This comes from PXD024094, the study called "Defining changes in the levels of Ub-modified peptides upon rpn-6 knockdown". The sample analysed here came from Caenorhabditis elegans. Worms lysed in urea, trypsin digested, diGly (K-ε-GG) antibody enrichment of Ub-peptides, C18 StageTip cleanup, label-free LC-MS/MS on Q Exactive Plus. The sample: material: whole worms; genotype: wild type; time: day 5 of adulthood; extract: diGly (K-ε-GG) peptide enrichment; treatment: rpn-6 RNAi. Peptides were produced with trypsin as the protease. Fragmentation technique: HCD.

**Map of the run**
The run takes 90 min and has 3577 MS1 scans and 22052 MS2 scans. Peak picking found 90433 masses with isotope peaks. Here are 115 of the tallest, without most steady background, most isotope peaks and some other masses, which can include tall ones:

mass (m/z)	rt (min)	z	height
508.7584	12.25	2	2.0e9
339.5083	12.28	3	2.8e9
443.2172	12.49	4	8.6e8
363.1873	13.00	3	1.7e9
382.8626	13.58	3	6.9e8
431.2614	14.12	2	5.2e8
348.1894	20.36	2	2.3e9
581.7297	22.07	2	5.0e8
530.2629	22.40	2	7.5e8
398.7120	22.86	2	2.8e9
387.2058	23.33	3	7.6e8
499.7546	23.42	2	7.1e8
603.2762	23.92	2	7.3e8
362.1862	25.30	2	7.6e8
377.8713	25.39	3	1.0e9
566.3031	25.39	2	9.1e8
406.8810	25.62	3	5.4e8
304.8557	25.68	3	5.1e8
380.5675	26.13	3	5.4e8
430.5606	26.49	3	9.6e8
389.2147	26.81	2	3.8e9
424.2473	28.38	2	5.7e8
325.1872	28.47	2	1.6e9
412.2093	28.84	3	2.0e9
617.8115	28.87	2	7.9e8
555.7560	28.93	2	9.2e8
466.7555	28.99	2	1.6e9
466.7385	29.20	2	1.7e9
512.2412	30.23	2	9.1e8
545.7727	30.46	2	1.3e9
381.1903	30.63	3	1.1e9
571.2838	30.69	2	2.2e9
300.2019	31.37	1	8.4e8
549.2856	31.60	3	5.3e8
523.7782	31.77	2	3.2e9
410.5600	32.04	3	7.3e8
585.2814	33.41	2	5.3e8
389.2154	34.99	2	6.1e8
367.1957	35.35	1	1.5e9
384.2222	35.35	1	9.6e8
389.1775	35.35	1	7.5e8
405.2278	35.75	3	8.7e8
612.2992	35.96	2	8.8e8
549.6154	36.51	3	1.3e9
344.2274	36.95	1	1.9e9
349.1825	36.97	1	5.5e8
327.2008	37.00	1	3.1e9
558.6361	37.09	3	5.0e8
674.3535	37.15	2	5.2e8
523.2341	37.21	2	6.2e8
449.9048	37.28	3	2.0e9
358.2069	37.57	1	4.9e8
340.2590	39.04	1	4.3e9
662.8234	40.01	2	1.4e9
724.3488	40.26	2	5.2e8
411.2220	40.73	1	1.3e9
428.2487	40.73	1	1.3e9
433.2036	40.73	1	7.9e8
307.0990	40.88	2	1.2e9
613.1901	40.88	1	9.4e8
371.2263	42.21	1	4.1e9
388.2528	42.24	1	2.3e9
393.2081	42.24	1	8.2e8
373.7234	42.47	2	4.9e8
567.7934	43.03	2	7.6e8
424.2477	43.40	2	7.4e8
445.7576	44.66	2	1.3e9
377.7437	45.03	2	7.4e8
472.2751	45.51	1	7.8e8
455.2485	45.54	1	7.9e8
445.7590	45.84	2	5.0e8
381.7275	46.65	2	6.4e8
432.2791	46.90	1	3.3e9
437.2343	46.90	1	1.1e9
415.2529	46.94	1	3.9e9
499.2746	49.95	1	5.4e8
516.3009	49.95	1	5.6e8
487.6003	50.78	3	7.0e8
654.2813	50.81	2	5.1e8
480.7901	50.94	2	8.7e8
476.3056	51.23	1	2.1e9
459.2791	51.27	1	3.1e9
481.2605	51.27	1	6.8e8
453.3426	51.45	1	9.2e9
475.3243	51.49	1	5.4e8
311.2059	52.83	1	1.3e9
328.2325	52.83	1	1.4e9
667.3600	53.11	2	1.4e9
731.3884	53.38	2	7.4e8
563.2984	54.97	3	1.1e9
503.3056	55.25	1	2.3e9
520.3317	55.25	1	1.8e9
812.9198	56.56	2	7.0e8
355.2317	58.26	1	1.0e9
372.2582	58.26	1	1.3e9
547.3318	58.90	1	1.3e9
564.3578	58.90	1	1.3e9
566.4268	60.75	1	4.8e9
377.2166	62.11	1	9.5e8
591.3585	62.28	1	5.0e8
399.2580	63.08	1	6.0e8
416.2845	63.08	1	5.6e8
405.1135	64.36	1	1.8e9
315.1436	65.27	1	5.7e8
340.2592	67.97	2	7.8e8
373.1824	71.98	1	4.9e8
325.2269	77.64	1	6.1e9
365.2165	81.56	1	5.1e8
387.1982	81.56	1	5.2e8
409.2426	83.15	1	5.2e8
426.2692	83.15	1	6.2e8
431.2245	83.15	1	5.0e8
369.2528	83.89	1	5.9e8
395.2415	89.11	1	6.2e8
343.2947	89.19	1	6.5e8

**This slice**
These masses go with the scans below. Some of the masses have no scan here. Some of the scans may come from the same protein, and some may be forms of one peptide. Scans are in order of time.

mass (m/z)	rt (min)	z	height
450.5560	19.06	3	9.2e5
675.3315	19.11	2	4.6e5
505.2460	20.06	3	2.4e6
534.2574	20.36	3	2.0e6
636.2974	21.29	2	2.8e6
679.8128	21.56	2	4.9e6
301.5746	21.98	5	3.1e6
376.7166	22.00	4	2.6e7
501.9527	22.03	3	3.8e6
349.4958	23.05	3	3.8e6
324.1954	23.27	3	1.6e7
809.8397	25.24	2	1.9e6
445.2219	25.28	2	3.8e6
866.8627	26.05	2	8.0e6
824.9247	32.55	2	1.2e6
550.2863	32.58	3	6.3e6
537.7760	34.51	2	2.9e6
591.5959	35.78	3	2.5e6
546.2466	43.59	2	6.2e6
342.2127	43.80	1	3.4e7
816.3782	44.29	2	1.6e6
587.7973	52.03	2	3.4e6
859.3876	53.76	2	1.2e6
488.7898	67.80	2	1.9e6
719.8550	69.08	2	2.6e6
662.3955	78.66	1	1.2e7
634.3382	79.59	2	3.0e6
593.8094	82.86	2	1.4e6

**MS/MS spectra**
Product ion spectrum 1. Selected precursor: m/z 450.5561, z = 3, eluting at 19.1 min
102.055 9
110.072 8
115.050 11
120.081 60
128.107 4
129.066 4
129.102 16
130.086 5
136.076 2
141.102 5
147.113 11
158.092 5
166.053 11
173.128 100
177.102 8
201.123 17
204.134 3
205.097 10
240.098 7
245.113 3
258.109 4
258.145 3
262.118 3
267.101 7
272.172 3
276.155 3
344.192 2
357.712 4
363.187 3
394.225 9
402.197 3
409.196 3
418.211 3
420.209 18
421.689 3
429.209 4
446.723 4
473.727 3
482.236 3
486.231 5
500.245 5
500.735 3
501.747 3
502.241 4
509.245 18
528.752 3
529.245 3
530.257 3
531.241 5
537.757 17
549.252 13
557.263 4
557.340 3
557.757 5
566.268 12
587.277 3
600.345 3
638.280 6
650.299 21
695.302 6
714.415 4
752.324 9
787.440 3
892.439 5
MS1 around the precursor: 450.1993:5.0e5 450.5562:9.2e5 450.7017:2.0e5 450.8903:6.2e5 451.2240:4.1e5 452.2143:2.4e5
First choice: SIEQK(gg)TEGSEK, probability 99%
Source protein: 14-3-3-like protein 1 (par-5, P41932) (or a close relative)
Peak assignments:
102.055  imm E
129.102  y1-H2O
130.086  y1-NH3
147.113  y1
173.128  a2
201.123  b2
240.098  int(EQ-H2O)
258.109  int(EQ)
258.145  y2-H2O
276.155  y2
344.192  int(K(gg)T)
363.187  y3
402.197  y4-H2O
420.209  y4
446.723  y7^2
482.236  int(EQK(gg)-H2O)
500.245  int(EQK(gg))
501.747  y8-H2O^2
502.241  y8-NH3^2
528.752  b9-H2O^2
529.245  b9-NH3^2
530.257  int(K(gg)TEG)
531.241  y5-H2O
537.757  b9^2
549.252  y5
566.268  y9-H2O^2
650.299  y6
892.439  y7

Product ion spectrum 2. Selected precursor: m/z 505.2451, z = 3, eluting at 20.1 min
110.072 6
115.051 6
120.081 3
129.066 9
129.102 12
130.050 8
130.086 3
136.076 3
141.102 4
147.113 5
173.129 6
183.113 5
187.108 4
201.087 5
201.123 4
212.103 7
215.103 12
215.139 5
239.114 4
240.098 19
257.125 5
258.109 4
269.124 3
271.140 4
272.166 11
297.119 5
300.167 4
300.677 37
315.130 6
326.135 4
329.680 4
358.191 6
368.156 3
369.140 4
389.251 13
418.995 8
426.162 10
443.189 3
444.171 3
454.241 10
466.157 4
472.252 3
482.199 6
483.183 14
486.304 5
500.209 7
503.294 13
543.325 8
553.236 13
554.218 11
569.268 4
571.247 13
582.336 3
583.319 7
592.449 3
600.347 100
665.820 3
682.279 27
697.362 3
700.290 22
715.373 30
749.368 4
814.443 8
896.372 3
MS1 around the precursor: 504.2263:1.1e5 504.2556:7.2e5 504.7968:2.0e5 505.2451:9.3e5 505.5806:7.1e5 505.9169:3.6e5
First choice: QQEGGAEVDPNK(gg)K, probability 99%
Source protein: Myosin-4 (unc-54, P02566)
Peak assignments:
115.051  int(GG)
129.066  int(GA)
129.102  y1-H2O
130.086  y1-NH3
147.113  y1
187.108  int(VD-CO)
201.087  int(AE)
212.103  int(PN)
215.103  int(VD)
239.114  b2-H2O
240.098  b2-NH3
257.125  b2
258.109  int(QE)
297.119  int(QEG-H2O)
300.677  y4^2
315.130  int(QEG)
358.191  y5^2
368.156  b3-H2O
369.140  b3-NH3
389.251  y2
426.162  b4-NH3
443.189  b4
454.241  int(PNK(gg))
482.199  b5-H2O
483.183  b5-NH3
500.209  b5
503.294  y3
553.236  b6-H2O
554.218  b6-NH3
569.268  int(DPNK(gg))
571.247  b6
582.336  y4-H2O
583.319  y4-NH3
600.347  y4
682.279  b7-H2O
697.362  y5-H2O
700.290  b7
715.373  y5
814.443  y6
896.372  b9-H2O

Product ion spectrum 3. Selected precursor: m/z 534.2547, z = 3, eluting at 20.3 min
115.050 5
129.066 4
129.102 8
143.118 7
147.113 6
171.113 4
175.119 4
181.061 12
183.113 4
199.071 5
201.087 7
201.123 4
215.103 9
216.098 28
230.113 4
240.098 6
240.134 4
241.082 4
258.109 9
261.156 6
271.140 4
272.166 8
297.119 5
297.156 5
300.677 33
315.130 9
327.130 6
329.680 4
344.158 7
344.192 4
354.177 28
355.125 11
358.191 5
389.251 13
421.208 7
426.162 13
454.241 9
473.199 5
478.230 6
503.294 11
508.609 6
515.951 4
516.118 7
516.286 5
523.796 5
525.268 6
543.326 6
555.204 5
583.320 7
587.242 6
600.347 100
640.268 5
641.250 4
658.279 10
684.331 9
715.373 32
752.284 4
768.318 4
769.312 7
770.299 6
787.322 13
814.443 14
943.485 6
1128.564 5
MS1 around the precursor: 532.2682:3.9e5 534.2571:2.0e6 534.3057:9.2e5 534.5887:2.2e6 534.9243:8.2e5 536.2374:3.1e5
Against scan 2, this peptide measures about 87.03 Da heavier. Recurring here: that scan's y1, y2, y3, y4, y4^2, y5, y5^2 and y6. Moved by the same mass: that scan's b2 to 344.158 (b3 here), b5 to 587.242 (b6 here), b6 to 658.279 (b7 here), b7 to 787.322 (b8 here).
First choice: SQQEGGAEVDPNK(gg)K, probability 98%
Source protein: Myosin-4 (unc-54, P02566)
Peak assignments:
115.050  int(GG)
129.066  int(GA)
129.102  y1-H2O
147.113  y1
199.071  b2-NH3
201.087  int(AE)
215.103  int(VD)
216.098  b2
230.113  int(QE-CO)
240.098  int(QE-H2O)
258.109  int(QE)
297.119  int(QEG-H2O)
300.677  y4^2
315.130  int(QEG)
327.130  b3-NH3
344.158  b3
358.191  y5^2
389.251  y2
454.241  int(PNK(gg))
473.199  b4
503.294  y3
583.320  y4-NH3
587.242  b6
600.347  y4
640.268  b7-H2O
641.250  b7-NH3
658.279  b7
684.331  y12-H2O^2
715.373  y5
769.312  b8-H2O
770.299  b8-NH3
787.322  b8
814.443  y6
943.485  y7
1128.564  y10

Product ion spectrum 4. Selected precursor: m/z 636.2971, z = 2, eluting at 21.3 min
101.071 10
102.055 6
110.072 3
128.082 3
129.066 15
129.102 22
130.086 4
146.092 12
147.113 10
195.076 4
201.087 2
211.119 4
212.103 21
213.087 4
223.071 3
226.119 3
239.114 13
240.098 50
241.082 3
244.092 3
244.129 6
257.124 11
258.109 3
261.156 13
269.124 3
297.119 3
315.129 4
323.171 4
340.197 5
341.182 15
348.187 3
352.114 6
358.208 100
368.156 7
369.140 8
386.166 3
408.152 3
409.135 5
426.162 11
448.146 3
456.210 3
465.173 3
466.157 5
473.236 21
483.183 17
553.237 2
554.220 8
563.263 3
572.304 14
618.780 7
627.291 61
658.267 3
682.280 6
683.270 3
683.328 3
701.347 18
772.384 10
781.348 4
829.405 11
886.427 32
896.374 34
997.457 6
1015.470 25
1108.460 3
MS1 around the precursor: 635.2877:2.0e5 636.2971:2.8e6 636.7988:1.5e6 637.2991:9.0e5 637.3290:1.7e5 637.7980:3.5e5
Compared with scan 2, the neutral mass is about 242.13 Da lighter. The peaks in common include scan 2's b2 and y1. Moved by the same mass: scan 2's y3 to 261.156 (y2 here), y4 to 358.208 (y3 here), y5 to 473.236 (y4 here), y6 to 572.304 (y5 here).
First choice: QQEGGAEVDPNK, probability 99%
Source protein: Myosin-4 (unc-54, P02566)
Peak assignments:
101.071  a1
102.055  imm E
129.066  int(GA)
129.102  y1-H2O
130.086  y1-NH3
147.113  y1
201.087  int(AE)
212.103  int(PN)
213.087  int(DP)
239.114  b2-H2O
240.098  b2-NH3
244.092  int(EGG)
244.129  y2-NH3
257.124  b2
258.109  int(QE)
261.156  y2
297.119  int(QEG-H2O)
315.129  int(QEG)
340.197  y3-H2O
341.182  y3-NH3
358.208  y3
368.156  b3-H2O
369.140  b3-NH3
386.166  b3
426.162  b4-NH3
456.210  y4-NH3
473.236  y4
483.183  b5-NH3
553.237  b6-H2O
554.220  b6-NH3
563.263  y11-H2O^2
572.304  y5
627.291  parent-H2O^2
682.280  b7-H2O
683.270  b7-NH3
701.347  y6
772.384  y7
781.348  b8-H2O
829.405  y8
886.427  y9
896.374  b9-H2O
997.457  y10-H2O
1015.470  y10
1108.460  b11-NH3

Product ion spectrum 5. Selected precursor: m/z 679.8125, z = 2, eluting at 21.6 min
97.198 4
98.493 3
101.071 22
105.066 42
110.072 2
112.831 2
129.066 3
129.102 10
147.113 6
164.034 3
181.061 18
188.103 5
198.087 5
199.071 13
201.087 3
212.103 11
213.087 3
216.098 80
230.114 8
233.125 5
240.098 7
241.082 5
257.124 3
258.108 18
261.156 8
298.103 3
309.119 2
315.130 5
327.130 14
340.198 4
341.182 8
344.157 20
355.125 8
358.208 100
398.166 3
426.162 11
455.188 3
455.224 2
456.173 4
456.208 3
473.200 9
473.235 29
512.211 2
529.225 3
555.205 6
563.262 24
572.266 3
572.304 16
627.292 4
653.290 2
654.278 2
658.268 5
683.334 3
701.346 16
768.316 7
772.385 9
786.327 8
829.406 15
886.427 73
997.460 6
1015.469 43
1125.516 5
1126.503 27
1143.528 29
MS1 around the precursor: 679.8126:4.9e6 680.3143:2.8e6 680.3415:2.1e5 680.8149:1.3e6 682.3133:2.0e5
Relative to scan 4, this peptide measures about 87.03 Da heavier. Shared peaks include that scan's y3, y4, y5, y6, y7, y8, y9 and y10. Shifted by that mass: scan 4's b2 to 344.157 (b3 here), b3 to 473.200 (b4 here).
First choice: SQQEGGAEVDPNK, probability 99%
Source protein: Myosin-4 (unc-54, P02566)
Peak assignments:
101.071  imm Q
129.066  int(GA)
129.102  y1-H2O
147.113  y1
188.103  a2
198.087  b2-H2O
199.071  b2-NH3
201.087  int(AE)
212.103  int(PN)
213.087  int(DP)
216.098  b2
230.114  int(QE-CO)
240.098  int(QE-H2O)
257.124  int(QQ)
258.108  int(QE)
261.156  y2
315.130  int(QEG)
327.130  b3-NH3
340.198  y3-H2O
341.182  y3-NH3
344.157  b3
358.208  y3
455.188  b4-H2O
455.224  y4-H2O
456.173  b4-NH3
456.208  y4-NH3
473.200  b4
473.235  y4
512.211  b5-H2O
563.262  y11-H2O^2
572.266  y11^2
572.304  y5
627.292  y12-H2O^2
683.334  y6-H2O
701.346  y6
772.385  y7
829.406  y8
886.427  y9
997.460  y10-H2O
1015.469  y10
1125.516  y11-H2O
1126.503  y11-NH3
1143.528  y11

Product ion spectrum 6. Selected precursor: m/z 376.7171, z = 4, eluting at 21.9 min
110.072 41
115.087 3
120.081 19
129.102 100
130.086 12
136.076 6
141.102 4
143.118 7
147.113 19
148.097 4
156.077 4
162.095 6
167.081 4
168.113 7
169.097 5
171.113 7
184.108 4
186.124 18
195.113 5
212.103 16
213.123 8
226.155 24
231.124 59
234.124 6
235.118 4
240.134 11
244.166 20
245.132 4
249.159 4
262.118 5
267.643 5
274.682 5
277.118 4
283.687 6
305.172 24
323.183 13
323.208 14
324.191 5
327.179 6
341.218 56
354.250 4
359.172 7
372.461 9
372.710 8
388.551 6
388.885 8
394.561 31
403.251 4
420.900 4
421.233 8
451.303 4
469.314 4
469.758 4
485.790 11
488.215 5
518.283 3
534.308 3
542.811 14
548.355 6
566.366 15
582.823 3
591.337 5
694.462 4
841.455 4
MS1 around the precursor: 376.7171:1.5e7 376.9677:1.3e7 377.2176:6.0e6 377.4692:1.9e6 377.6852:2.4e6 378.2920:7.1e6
First choice: GKHPNFEKPKPPK, probability 99%
Source protein: Myosin-4 (unc-54, P02566) (or a close relative)
Peak assignments:
110.072  imm H
120.081  imm F
129.102  y1-H2O
130.086  y1-NH3
147.113  y1
162.095  b3^2
168.113  b2-H2O
169.097  b2-NH3
171.113  y3^2
184.108  int(PN-CO)
186.124  b2
195.113  int(PP)
212.103  int(PN)
226.155  y2-H2O
234.124  int(NF-CO)
235.118  int(HP)
244.166  y2
262.118  int(NF)
267.643  b5^2
277.118  int(FE)
283.687  y5^2
305.172  b3-H2O
323.183  b3
323.208  y3-H2O
341.218  y3
354.250  int(KPK)
359.172  int(PNF)
372.461  parent-NH3^4
372.710  parent-NH3^4 iso1
388.551  b10^3
388.885  b10^3 iso1
394.561  y10^3
403.251  y7-H2O^2
420.900  b11^3
451.303  y4-H2O
469.314  y4
485.790  y8^2
488.215  int(PNFE)
542.811  y9^2
566.366  y5
582.823  y10-NH3^2
591.337  y10^2
694.462  y6

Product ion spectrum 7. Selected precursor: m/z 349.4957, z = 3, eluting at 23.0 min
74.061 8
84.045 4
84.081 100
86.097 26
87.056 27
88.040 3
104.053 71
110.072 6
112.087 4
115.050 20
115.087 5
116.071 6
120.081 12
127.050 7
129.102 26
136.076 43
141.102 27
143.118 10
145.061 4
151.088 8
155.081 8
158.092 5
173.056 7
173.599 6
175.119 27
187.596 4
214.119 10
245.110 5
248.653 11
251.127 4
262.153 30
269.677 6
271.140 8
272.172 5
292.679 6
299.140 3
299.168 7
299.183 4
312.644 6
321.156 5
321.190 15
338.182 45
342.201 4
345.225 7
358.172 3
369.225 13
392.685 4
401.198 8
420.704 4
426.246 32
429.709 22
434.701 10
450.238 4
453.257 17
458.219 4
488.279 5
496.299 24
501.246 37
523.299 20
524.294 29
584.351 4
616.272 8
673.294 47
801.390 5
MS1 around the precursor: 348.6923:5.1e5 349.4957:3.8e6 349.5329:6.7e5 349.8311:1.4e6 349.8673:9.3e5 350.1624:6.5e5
First choice: MK(gg)GDYYR, probability 99%
Source protein: 14-3-3-like protein 1 (par-5, P41932) (or a close relative)
Peak assignments:
88.040  imm D
104.053  imm M
112.087  imm R-NH3
136.076  imm Y
158.092  y1-NH3
175.119  y1
187.596  b2^2
251.127  y3^2
321.156  y2-NH3
338.182  y2
458.219  y6^2
501.246  y3
616.272  y4
673.294  y5

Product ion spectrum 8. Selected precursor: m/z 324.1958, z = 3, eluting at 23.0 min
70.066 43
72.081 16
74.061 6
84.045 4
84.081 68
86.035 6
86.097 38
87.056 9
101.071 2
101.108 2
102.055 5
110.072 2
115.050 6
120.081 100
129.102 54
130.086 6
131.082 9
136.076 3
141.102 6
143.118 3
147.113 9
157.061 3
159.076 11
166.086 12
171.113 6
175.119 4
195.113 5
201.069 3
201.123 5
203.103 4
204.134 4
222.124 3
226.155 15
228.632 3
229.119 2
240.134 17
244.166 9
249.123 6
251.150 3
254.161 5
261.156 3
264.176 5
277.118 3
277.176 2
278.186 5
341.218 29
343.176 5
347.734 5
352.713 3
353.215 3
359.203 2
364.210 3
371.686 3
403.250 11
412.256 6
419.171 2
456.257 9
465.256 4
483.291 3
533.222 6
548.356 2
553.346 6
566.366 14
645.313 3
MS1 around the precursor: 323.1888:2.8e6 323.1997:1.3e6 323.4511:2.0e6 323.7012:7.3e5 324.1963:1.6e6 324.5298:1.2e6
Relative to scan 6, this peptide measures about 533.27 Da lighter. Shared peaks include that scan's y1, y2, y3, y3^2 and y5.
First choice: FEKPKPPK, probability 99%
Source protein: Myosin-4 (unc-54, P02566) (or a close relative)
Peak assignments:
70.066  imm P
74.061  y1^2
84.045  imm E-H2O
84.081  imm K-NH3
101.108  imm K
102.055  imm E
120.081  imm F
129.102  y1-H2O
130.086  y1-NH3
147.113  y1
171.113  y3^2
226.155  y2-H2O
244.166  y2
249.123  a2
277.118  b2
341.218  y3
347.734  y6^2
364.210  b6^2
403.250  y7-H2O^2
412.256  y7^2
483.291  int(EKPK)
566.366  y5

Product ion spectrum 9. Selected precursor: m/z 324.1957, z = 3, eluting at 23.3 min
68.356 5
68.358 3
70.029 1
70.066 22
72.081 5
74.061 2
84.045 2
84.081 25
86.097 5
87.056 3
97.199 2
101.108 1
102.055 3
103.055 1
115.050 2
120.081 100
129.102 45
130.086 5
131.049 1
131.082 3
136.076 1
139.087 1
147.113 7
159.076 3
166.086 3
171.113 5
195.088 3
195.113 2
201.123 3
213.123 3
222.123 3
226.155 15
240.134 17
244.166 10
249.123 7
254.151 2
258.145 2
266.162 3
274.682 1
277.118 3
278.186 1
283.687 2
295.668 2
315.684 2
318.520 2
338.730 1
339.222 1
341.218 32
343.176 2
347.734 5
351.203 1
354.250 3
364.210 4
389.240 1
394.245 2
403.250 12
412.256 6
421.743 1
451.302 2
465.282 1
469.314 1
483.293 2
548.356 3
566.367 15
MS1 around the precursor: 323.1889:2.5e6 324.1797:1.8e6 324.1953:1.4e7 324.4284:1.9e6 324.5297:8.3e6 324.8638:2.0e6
The same precursor as scan 8 and at about the same time. Shared peaks include scan 8's y1, y1^2, y2, y3, y3^2, y5, y6^2 and y7^2.
First choice: FEKPKPPK, probability 99%
Source protein: Myosin-4 (unc-54, P02566) (or a close relative)
Peak assignments:
70.066  imm P
74.061  y1^2
84.045  imm E-H2O
84.081  imm K-NH3
101.108  imm K
102.055  imm E
120.081  imm F
129.102  y1-H2O
130.086  y1-NH3
147.113  y1
171.113  y3^2
195.113  int(PP)
226.155  y2-H2O
240.134  int(EK-H2O)
244.166  y2
249.123  a2
258.145  int(EK)
277.118  b2
283.687  y5^2
315.684  b5^2
318.520  parent-NH3^3
339.222  y6-NH3^2
341.218  y3
347.734  y6^2
354.250  int(KPK)
364.210  b6^2
403.250  y7-H2O^2
412.256  y7^2
451.302  y4-H2O
469.314  y4
483.293  int(EKPK)
566.367  y5

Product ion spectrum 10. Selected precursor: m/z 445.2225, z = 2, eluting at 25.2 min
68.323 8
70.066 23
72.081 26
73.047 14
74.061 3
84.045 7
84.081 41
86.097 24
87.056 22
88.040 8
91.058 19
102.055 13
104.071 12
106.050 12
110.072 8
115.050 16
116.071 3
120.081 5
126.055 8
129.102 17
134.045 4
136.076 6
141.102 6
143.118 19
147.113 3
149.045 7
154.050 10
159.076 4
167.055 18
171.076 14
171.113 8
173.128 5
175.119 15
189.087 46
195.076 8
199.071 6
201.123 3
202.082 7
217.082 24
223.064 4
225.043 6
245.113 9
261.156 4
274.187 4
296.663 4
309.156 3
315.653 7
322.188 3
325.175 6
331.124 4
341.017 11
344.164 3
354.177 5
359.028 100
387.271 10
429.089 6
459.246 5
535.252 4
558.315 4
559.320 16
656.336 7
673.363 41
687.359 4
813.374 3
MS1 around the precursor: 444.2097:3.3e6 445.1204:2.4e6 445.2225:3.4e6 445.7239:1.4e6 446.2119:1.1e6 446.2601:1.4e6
First choice: SENGDLVR, probability 98%
Source protein: Myosin-4 (unc-54, P02566)
Peak assignments:
72.081  imm V
84.045  imm E-H2O
86.097  imm L/I
87.056  imm N
88.040  imm D
102.055  imm E
175.119  y1
189.087  a2
199.071  b2-H2O
217.082  b2
274.187  y2
331.124  b3
387.271  y3
559.320  y5
656.336  y6-NH3
673.363  y6

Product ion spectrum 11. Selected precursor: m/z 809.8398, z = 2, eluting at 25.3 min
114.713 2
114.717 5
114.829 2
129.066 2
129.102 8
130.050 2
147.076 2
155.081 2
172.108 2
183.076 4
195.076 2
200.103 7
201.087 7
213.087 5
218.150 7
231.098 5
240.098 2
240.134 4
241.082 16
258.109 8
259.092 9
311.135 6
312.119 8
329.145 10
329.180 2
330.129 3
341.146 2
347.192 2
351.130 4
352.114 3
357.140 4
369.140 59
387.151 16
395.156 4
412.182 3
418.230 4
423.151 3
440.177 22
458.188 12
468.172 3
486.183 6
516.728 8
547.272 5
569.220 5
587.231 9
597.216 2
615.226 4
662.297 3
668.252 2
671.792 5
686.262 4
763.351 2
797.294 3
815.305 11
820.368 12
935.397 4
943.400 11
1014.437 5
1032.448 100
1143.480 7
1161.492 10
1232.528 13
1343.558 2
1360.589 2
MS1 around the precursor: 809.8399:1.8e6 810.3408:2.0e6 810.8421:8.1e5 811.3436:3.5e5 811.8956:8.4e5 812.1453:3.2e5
First choice: EEQAEPDGTDEAEKA, probability 99%
Source protein: Myosin-4 (unc-54, P02566)
Peak assignments:
172.108  int(QA-CO)
183.076  int(AE-H2O)
200.103  int(QA)
201.087  int(AE)
213.087  int(PD)
218.150  y2
231.098  a2
240.098  int(EQ-H2O)
241.082  b2-H2O
258.109  int(EQ)
259.092  b2
311.135  int(EQA-H2O)
312.119  int(EAE-H2O)
329.145  int(EQA)
329.180  y3-H2O
330.129  int(EAE)
347.192  y3
369.140  b3-H2O
387.151  b3
418.230  y4
440.177  b4-H2O
458.188  b4
486.183  int(PDGTD)
516.728  y10^2
547.272  y5
569.220  b5-H2O
587.231  b5
615.226  int(PDGTDE)
662.297  y6
671.792  y13-H2O^2
763.351  y7
820.368  y8
935.397  y9
1014.437  y10-H2O
1032.448  y10
1143.480  y11-H2O
1161.492  y11
1232.528  y12
1343.558  y13-NH3
1360.589  y13

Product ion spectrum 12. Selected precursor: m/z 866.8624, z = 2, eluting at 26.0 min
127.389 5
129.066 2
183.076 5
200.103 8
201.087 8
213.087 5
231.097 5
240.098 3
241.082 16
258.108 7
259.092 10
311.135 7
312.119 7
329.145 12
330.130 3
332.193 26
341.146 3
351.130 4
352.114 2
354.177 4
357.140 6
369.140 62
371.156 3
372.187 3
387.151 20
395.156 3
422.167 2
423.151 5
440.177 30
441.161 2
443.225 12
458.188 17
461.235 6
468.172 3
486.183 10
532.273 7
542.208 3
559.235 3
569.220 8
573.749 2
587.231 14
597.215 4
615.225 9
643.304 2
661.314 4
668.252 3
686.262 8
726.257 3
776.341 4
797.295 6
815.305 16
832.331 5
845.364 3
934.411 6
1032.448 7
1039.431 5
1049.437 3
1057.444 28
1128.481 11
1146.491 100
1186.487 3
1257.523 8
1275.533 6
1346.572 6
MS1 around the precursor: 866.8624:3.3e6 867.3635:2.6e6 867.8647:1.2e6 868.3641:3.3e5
Against scan 11, this peptide measures about 114.05 Da heavier. Shared peaks include scan 11's b2, b3, b4 and b5. Moved by the same mass: scan 11's y2 to 332.193, y3 to 461.235, y4 to 532.273, y5 to 661.314, y6 to 776.341.
First choice: EEQAEPDGTDEAEK(gg)A, probability 99%
Source protein: Myosin-4 (unc-54, P02566)
Peak assignments:
183.076  int(AE-H2O)
200.103  int(QA)
201.087  int(AE)
213.087  int(PD)
231.097  a2
240.098  int(EQ-H2O)
241.082  b2-H2O
258.108  int(EQ)
259.092  b2
311.135  int(EQA-H2O)
312.119  int(EAE-H2O)
329.145  int(EQA)
330.130  int(EAE)
332.193  y2
354.177  int(EK(gg)-H2O)
369.140  b3-H2O
371.156  int(PDGT)
372.187  int(EK(gg))
387.151  b3
440.177  b4-H2O
441.161  b4-NH3
443.225  y3-H2O
458.188  b4
461.235  y3
486.183  int(PDGTD)
532.273  y4
559.235  a5
569.220  b5-H2O
573.749  y10^2
587.231  b5
615.225  int(PDGTDE)
643.304  y5-H2O
661.314  y5
776.341  y6
934.411  y8
1049.437  y9
1128.481  y10-H2O
1146.491  y10
1257.523  y11-H2O
1275.533  y11
1346.572  y12

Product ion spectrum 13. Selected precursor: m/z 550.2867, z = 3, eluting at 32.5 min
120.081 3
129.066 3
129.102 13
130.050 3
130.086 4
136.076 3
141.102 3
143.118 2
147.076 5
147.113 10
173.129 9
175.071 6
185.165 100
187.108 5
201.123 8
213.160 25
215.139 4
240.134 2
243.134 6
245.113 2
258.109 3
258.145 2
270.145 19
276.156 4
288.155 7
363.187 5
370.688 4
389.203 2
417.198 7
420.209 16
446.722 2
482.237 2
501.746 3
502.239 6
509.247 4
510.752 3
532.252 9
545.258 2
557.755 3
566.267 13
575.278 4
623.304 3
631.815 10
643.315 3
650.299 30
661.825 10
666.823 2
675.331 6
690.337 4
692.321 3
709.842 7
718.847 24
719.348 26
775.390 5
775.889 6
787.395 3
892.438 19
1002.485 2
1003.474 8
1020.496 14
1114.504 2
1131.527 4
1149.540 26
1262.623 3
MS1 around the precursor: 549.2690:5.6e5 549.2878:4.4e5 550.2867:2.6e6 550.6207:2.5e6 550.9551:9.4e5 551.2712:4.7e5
Against scan 1, this peptide measures about 299.19 Da heavier. The peaks in common include that scan's y1, y2, y3, y4, y6, y7 and y7^2.
First choice: VISSIEQK(gg)TEGSEK, probability 99%
Source protein: 14-3-3-like protein 1 (par-5, P41932) (or a close relative)
Peak assignments:
129.102  y1-H2O
130.086  y1-NH3
147.076  int(SS-CO)
147.113  y1
173.129  int(IS-CO)
175.071  int(SS)
185.165  a2
201.123  int(IS)
213.160  b2
215.139  int(IE-CO)
243.134  int(IE)
258.109  int(EQ)
258.145  y2-H2O
270.145  int(ISS-H2O)
276.156  y2
288.155  int(ISS)
363.187  y3
417.198  int(SSIE)
420.209  y4
446.722  y7^2
501.746  y8-H2O^2
502.239  y8-NH3^2
510.752  y8^2
566.267  y9-H2O^2
575.278  y9^2
623.304  y10-NH3^2
631.815  y10^2
650.299  y6
666.823  y11-NH3^2
675.331  y11^2
709.842  y12-H2O^2
718.847  y12^2
719.348  y12^2 iso1
775.390  y13^2
775.889  y13^2 iso1
892.438  y7
1002.485  y8-H2O
1003.474  y8-NH3
1020.496  y8
1131.527  y9-H2O
1149.540  y9
1262.623  y10

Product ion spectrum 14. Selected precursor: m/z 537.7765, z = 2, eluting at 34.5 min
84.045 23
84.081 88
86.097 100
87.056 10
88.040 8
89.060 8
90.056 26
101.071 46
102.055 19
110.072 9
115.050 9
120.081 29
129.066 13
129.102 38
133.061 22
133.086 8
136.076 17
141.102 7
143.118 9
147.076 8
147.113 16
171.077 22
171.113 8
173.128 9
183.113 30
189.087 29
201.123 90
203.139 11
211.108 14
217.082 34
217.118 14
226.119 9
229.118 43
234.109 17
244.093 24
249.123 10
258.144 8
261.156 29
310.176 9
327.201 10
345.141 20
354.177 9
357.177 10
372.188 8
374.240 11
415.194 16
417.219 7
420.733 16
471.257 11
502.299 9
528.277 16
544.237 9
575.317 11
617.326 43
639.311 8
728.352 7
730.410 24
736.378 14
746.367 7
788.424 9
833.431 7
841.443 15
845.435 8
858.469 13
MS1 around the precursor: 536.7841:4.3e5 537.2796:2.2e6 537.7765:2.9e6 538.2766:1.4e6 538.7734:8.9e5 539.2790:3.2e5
First choice: TDQLDQLNK, probability 99%
Source protein: Myosin-4 (unc-54, P02566)
Peak assignments:
84.045  imm Q-NH3
84.081  imm K-NH3
86.097  imm L/I
87.056  imm N
88.040  imm D
101.071  imm Q
129.102  y1-H2O
147.113  y1
189.087  a2
217.082  b2
261.156  y2
345.141  b3
357.177  int(DQL)
374.240  y3
420.733  y7-H2O^2
502.299  y4
617.326  y5
730.410  y6
841.443  y7-NH3
858.469  y7

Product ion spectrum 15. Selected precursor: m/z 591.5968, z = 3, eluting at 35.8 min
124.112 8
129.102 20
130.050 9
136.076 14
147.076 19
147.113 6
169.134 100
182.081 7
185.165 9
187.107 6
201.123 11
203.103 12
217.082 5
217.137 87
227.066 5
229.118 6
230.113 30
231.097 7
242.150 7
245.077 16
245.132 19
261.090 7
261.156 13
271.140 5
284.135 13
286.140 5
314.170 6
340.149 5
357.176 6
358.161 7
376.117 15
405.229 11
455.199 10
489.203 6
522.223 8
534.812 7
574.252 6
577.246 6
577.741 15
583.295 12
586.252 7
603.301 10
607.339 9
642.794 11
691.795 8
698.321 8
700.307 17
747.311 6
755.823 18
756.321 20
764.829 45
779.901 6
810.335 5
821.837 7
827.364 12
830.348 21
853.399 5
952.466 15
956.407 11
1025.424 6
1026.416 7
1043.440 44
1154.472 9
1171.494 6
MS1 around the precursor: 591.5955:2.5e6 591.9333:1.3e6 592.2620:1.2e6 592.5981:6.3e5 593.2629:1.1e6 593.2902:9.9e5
First choice: LMEDLQSEEDKGNHQ, probability 99%
Source protein: Myosin-4 (unc-54, P02566)
Peak assignments:
130.050  y1-NH3
147.076  y1
201.123  int(DL-CO)
217.082  int(SE)
217.137  a2
227.066  int(ED-H2O)
229.118  int(DL)
242.150  int(LQ)
245.077  int(ED)
245.132  b2
261.090  int(ME)
284.135  y2
340.149  int(EDL-H2O)
357.176  int(DLQ)
358.161  int(EDL)
376.117  int(MED)
455.199  y4
489.203  b4
522.223  y9^2
577.246  y10-H2O^2
577.741  y10-NH3^2
583.295  y5
586.252  y10^2
642.794  y11^2
691.795  y12-NH3^2
698.321  y6
700.307  y12^2
755.823  y13-H2O^2
756.321  y13-NH3^2
764.829  y13^2
810.335  y7-NH3
821.837  y14-NH3^2
827.364  y7
830.348  y14^2
956.407  y8
1025.424  y9-H2O
1026.416  y9-NH3
1043.440  y9
1154.472  y10-NH3
1171.494  y10

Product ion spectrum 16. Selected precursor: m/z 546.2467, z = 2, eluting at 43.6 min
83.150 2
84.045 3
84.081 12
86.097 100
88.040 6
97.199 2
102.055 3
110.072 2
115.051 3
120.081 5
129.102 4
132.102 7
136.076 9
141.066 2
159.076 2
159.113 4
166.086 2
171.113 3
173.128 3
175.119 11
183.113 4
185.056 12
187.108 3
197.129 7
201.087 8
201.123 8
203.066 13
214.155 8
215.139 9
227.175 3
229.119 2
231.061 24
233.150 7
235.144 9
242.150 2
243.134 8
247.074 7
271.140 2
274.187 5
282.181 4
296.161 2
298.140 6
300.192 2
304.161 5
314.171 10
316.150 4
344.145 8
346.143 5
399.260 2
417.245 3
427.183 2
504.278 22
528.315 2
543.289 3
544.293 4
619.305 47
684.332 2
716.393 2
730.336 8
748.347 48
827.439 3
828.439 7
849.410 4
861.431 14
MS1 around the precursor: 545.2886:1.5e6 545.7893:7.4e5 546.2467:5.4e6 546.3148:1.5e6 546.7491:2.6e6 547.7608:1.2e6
First choice: DDLEDSLER, probability 99%
Source protein: Myosin-4 (unc-54, P02566)
Peak assignments:
84.045  imm E-H2O
86.097  imm L/I
88.040  a1
102.055  imm E
173.128  int(SL-CO)
175.119  y1
183.113  int(SL-H2O)
201.123  int(SL)
203.066  a2
215.139  int(LE-CO)
229.119  int(DL)
231.061  b2
243.134  int(LE)
304.161  y2
316.150  a3
344.145  b3
417.245  y3
504.278  y4
619.305  y5
730.336  y6-H2O
748.347  y6
861.431  y7

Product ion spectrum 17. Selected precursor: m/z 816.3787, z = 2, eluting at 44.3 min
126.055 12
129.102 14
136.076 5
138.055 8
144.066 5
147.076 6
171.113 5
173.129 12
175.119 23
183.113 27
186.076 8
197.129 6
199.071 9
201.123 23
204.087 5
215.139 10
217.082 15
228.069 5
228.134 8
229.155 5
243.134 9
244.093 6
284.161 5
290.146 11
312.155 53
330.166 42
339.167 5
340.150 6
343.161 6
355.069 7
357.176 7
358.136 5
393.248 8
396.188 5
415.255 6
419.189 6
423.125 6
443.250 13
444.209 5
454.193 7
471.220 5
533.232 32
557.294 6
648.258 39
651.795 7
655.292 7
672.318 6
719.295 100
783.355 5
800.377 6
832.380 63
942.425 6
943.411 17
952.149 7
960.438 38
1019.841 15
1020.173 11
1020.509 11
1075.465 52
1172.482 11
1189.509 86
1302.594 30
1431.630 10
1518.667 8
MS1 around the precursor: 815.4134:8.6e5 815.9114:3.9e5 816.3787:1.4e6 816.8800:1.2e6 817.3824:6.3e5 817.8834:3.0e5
First choice: LSELNDQLADNEDR, probability 99%
Source protein: Myosin-4 (unc-54, P02566)
Peak assignments:
173.129  a2
175.119  y1
183.113  b2-H2O
199.071  int(SE-H2O)
201.123  b2
215.139  int(EL-CO)
217.082  int(SE)
228.134  int(LN)
243.134  int(EL)
244.093  int(DQ)
290.146  y2
312.155  b3-H2O
330.166  b3
339.167  int(ELN-H2O)
343.161  int(LND)
357.176  int(ELN)
358.136  int(NDQ)
415.255  a4
419.189  y3
443.250  b4
444.209  int(SELN)
471.220  int(LNDQ)
533.232  y4
557.294  b5
648.258  y5
651.795  y11^2
655.292  b6-NH3
672.318  b6
719.295  y6
783.355  b7-NH3
800.377  b7
832.380  y7
942.425  y8-H2O
943.411  y8-NH3
960.438  y8
1075.465  y9
1172.482  y10-NH3
1189.509  y10
1302.594  y11
1431.630  y12
1518.667  y13

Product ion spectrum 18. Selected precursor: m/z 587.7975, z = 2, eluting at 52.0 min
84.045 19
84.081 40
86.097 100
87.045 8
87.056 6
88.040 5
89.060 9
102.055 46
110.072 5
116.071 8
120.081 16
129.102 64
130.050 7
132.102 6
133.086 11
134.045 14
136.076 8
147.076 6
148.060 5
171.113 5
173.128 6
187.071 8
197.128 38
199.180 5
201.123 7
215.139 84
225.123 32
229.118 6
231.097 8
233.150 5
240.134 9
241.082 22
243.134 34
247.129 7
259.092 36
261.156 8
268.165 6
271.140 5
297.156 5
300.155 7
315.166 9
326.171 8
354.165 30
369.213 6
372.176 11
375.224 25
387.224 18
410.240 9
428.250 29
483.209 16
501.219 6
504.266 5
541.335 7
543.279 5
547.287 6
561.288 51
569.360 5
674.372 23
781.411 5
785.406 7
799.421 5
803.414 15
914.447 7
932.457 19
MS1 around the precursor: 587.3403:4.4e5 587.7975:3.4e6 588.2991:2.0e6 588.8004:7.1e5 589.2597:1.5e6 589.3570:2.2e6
First choice: ELEELGEKLD, probability 99%
Source protein: Myosin-4 (unc-54, P02566)
Peak assignments:
84.045  imm E-H2O
84.081  imm K-NH3
86.097  imm L/I
88.040  imm D
102.055  a1
134.045  y1
171.113  int(LG)
187.071  int(GE)
215.139  a2
225.123  b2-H2O
229.118  y2-H2O
231.097  int(EE-CO)
241.082  int(EE-H2O)
243.134  b2
247.129  y2
259.092  int(EE)
297.156  int(GEK-H2O)
300.155  int(ELG)
315.166  int(GEK)
354.165  b3-H2O
372.176  b3
375.224  y3
428.250  int(LGEK)
483.209  b4-H2O
501.219  b4
504.266  y4
543.279  y5-H2O
561.288  y5
674.372  y6
785.406  y7-H2O
803.414  y7
914.447  y8-H2O
932.457  y8

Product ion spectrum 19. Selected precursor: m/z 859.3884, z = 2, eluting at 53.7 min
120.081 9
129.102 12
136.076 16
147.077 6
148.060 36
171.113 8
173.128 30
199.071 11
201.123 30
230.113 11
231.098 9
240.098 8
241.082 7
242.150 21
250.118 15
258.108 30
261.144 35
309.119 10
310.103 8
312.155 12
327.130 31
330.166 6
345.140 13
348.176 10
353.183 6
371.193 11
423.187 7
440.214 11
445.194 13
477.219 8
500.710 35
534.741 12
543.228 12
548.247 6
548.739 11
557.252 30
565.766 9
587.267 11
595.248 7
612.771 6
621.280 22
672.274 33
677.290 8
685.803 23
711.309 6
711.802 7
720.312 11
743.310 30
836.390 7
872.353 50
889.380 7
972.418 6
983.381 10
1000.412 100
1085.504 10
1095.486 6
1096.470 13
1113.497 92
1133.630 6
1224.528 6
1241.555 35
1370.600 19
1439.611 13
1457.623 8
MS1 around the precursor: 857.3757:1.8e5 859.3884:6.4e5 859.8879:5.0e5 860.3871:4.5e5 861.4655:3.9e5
First choice: NYQHEAEQLQESLE, probability 99%
Source protein: Myosin-4 (unc-54, P02566)
Peak assignments:
136.076  imm Y
148.060  y1
173.128  int(SL-CO)
201.123  int(SL)
230.113  int(EQ-CO)
240.098  int(EQ-H2O)
242.150  int(QL)
250.118  a2
258.108  int(EQ)
261.144  y2
327.130  int(QES-H2O)
330.166  y3-H2O
345.140  int(QES)
348.176  y3
353.183  int(EQL-H2O)
371.193  int(EQL)
477.219  y4
500.710  b8^2
543.228  b4
548.247  b9-H2O^2
548.739  b9-NH3^2
557.252  b9^2
587.267  y5-H2O
612.771  b10-NH3^2
621.280  b10^2
672.274  b5
677.290  b11-NH3^2
685.803  b11^2
720.312  b12-H2O^2
743.310  b6
872.353  b7
972.418  a8
983.381  b8-NH3
1000.412  b8
1085.504  a9
1095.486  b9-H2O
1096.470  b9-NH3
1113.497  b9
1224.528  b10-NH3
1241.555  b10
1370.600  b11
1439.611  b12-H2O
1457.623  b12

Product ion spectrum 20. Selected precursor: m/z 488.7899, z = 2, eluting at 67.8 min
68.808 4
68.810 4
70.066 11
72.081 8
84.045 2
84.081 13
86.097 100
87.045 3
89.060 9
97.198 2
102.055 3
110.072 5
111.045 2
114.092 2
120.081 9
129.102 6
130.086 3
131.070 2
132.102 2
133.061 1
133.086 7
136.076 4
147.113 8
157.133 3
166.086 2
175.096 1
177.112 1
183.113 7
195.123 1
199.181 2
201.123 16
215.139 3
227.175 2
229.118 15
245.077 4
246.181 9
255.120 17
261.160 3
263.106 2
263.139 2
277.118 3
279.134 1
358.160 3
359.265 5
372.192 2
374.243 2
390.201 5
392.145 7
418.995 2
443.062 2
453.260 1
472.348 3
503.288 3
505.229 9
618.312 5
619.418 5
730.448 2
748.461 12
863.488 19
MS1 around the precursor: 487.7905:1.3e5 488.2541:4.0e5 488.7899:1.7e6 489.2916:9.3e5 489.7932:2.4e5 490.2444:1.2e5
First choice: LDEFLIVK, probability 99%
Source protein: 14-3-3-like protein 1 (par-5, P41932)
Peak assignments:
72.081  imm V
84.045  imm E-H2O
84.081  imm K-NH3
86.097  imm L/I
102.055  imm E
120.081  imm F
129.102  y1-H2O
130.086  y1-NH3
147.113  y1
199.181  int(LI-CO)
201.123  a2
227.175  int(LI)
229.118  b2
245.077  int(DE)
246.181  y2
261.160  int(FL)
277.118  int(EF)
358.160  b3
359.265  y3
372.192  int(EFL-H2O)
374.243  int(FLI)
390.201  int(EFL)
392.145  int(DEF)
472.348  y4
503.288  int(EFLI)
505.229  b4
618.312  b5
619.418  y5
730.448  y6-H2O
748.461  y6
863.488  y7

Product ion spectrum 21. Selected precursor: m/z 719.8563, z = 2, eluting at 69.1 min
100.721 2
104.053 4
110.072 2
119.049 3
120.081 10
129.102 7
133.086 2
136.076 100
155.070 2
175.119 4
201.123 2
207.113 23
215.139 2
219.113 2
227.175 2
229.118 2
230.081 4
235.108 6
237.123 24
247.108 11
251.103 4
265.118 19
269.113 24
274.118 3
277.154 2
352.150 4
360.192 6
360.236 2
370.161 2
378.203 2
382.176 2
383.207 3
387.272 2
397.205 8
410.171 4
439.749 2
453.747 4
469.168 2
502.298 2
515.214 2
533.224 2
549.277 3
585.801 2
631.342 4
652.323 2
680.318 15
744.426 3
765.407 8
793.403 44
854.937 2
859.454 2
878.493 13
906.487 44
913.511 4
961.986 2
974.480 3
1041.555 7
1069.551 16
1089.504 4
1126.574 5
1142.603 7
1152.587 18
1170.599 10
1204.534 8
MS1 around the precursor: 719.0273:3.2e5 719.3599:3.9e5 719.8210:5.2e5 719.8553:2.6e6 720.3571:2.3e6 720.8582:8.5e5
First choice: SRYAAMLIYTYS, probability 99%
Source protein: Myosin-4 (unc-54, P02566) (or a close relative)
Peak assignments:
104.053  imm M
136.076  imm Y
207.113  int(YA-CO)
227.175  int(LI)
235.108  int(YA)
237.123  int(YT-CO)
247.108  int(YT-H2O)
251.103  y2-H2O
265.118  int(YT)
269.113  y2
277.154  int(IY)
352.150  y3-H2O
360.192  int(IYT-H2O)
370.161  y3
378.203  int(IYT)
397.205  b7^2
453.747  b8^2
515.214  y4-H2O
533.224  y4
549.277  b5
585.801  b10^2
652.323  a6
680.318  b6
765.407  a7
793.403  b7
878.493  a8
906.487  b8
1041.555  a9
1069.551  b9
1142.603  a10
1152.587  b10-H2O
1170.599  b10

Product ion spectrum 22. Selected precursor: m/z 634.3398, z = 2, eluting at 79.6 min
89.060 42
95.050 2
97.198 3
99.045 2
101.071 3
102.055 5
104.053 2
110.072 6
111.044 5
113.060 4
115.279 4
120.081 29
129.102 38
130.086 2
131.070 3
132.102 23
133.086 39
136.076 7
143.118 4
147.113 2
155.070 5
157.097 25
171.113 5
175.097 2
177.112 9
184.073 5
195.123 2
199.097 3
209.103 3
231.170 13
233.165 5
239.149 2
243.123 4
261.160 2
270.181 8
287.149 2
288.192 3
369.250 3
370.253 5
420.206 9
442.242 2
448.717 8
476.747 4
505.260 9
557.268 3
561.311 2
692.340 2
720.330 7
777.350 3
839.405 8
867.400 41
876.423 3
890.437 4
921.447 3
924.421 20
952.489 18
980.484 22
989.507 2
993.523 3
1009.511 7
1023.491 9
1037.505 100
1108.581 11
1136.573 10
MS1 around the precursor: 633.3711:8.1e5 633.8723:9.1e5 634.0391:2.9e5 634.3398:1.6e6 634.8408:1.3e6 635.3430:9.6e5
First choice: GIDRDYFIGVL, probability 99%
Source protein: Myosin-4 (unc-54, P02566) (or a close relative)
Peak assignments:
120.081  imm F
129.102  int(GV-CO)
132.102  y1
136.076  imm Y
143.118  a2
157.097  int(GV)
171.113  b2
231.170  y2
233.165  int(FI-CO)
261.160  int(FI)
270.181  y3-H2O
288.192  y3
442.242  b4
557.268  b5
692.340  a6
720.330  b6
839.405  a7
867.400  b7
952.489  a8
980.484  b8
1009.511  a9
1037.505  b9
1108.581  a10
1136.573  b10

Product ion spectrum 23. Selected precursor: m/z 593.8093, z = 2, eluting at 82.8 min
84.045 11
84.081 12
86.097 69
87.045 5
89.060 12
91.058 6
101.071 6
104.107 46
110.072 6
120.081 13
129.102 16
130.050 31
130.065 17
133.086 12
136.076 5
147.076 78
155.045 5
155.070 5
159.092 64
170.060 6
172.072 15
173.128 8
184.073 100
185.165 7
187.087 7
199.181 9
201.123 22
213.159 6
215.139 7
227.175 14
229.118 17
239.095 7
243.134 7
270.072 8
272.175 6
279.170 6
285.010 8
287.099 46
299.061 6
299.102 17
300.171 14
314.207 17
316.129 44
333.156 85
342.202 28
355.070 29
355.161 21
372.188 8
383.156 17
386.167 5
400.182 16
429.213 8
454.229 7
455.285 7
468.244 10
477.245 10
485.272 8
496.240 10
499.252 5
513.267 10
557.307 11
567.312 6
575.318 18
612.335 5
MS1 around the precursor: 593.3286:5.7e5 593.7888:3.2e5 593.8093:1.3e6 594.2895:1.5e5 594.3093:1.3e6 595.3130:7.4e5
First choice: GNDLLVEIWQ, probability 99%
Source protein: Myosin-4 (unc-54, P02566)
Peak assignments:
84.045  imm E-H2O
86.097  imm L/I
101.071  imm Q
130.050  y1-NH3
147.076  y1
155.045  b2-NH3
159.092  imm W
172.072  b2
185.165  int(LV-CO)
199.181  int(LL-CO)
201.123  int(DL-CO)
213.159  int(LV)
215.139  int(EI-CO)
227.175  int(LL)
229.118  int(DL)
243.134  int(EI)
270.072  b3-NH3
272.175  int(IW-CO)
287.099  b3
300.171  int(IW)
316.129  y2-NH3
333.156  y2
342.202  int(DLL)
372.188  a4
383.156  b4-NH3
400.182  b4
429.213  y3-NH3
455.285  int(LLVE)
485.272  a5
496.240  b5-NH3
513.267  b5
612.335  b6

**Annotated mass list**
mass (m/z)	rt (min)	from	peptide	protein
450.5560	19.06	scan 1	SIEQK(gg)TEGSEK	par-5 (or a close relative)
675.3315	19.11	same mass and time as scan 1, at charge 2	SIEQK(gg)TEGSEK	par-5 (or a close relative)
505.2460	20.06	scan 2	QQEGGAEVDPNK(gg)K	unc-54
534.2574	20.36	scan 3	SQQEGGAEVDPNK(gg)K	unc-54
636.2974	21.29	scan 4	QQEGGAEVDPNK	unc-54
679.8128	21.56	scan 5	SQQEGGAEVDPNK	unc-54
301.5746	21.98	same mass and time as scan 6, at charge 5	GKHPNFEKPKPPK	unc-54 (or a close relative)
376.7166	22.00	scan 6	GKHPNFEKPKPPK	unc-54 (or a close relative)
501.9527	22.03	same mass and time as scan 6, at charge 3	GKHPNFEKPKPPK	unc-54 (or a close relative)
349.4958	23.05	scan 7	MK(gg)GDYYR	par-5 (or a close relative)
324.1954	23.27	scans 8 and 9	FEKPKPPK	unc-54 (or a close relative)
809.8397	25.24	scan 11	EEQAEPDGTDEAEKA	unc-54
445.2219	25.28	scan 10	SENGDLVR	unc-54
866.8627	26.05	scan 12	EEQAEPDGTDEAEK(gg)A	unc-54
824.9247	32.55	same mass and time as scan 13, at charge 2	VISSIEQK(gg)TEGSEK	par-5 (or a close relative)
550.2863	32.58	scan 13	VISSIEQK(gg)TEGSEK	par-5 (or a close relative)
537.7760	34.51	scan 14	TDQLDQLNK	unc-54
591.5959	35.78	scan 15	LMEDLQSEEDKGNHQ	unc-54
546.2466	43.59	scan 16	DDLEDSLER	unc-54
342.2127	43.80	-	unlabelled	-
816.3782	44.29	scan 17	LSELNDQLADNEDR	unc-54
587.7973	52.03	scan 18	ELEELGEKLD	unc-54
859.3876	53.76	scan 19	NYQHEAEQLQESLE	unc-54
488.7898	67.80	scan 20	LDEFLIVK	par-5
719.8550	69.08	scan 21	SRYAAMLIYTYS	unc-54 (or a close relative)
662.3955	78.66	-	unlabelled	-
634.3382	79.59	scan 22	GIDRDYFIGVL	unc-54 (or a close relative)
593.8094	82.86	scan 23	GNDLLVEIWQ	unc-54

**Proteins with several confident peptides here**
- Scans 1, 7, 13 and 20: 4 peptides of 14-3-3-like protein 1 (par-5, P41932). These scans cover residues 63-76, 103-110 and 123-129 of its 248 residues. 3 of the peptides could also come from a close relative.
- Scans 2, 3, 4, 5, 6, 8, 9, 10, 11, 12, 14, 15, 16, 17, 18, 19, 21, 22 and 23: 17 peptides of Myosin-4 (unc-54, P02566). These scans cover residues 103-114, 197-210, 368-382, 449-459, 557-569, 614-623, 928-941, 1015-1029, 1041-1049, 1151-1160, 1213-1221, 1291-1298 and 1344-1357 of its 1963 residues. 4 of the peptides could also come from a close relative.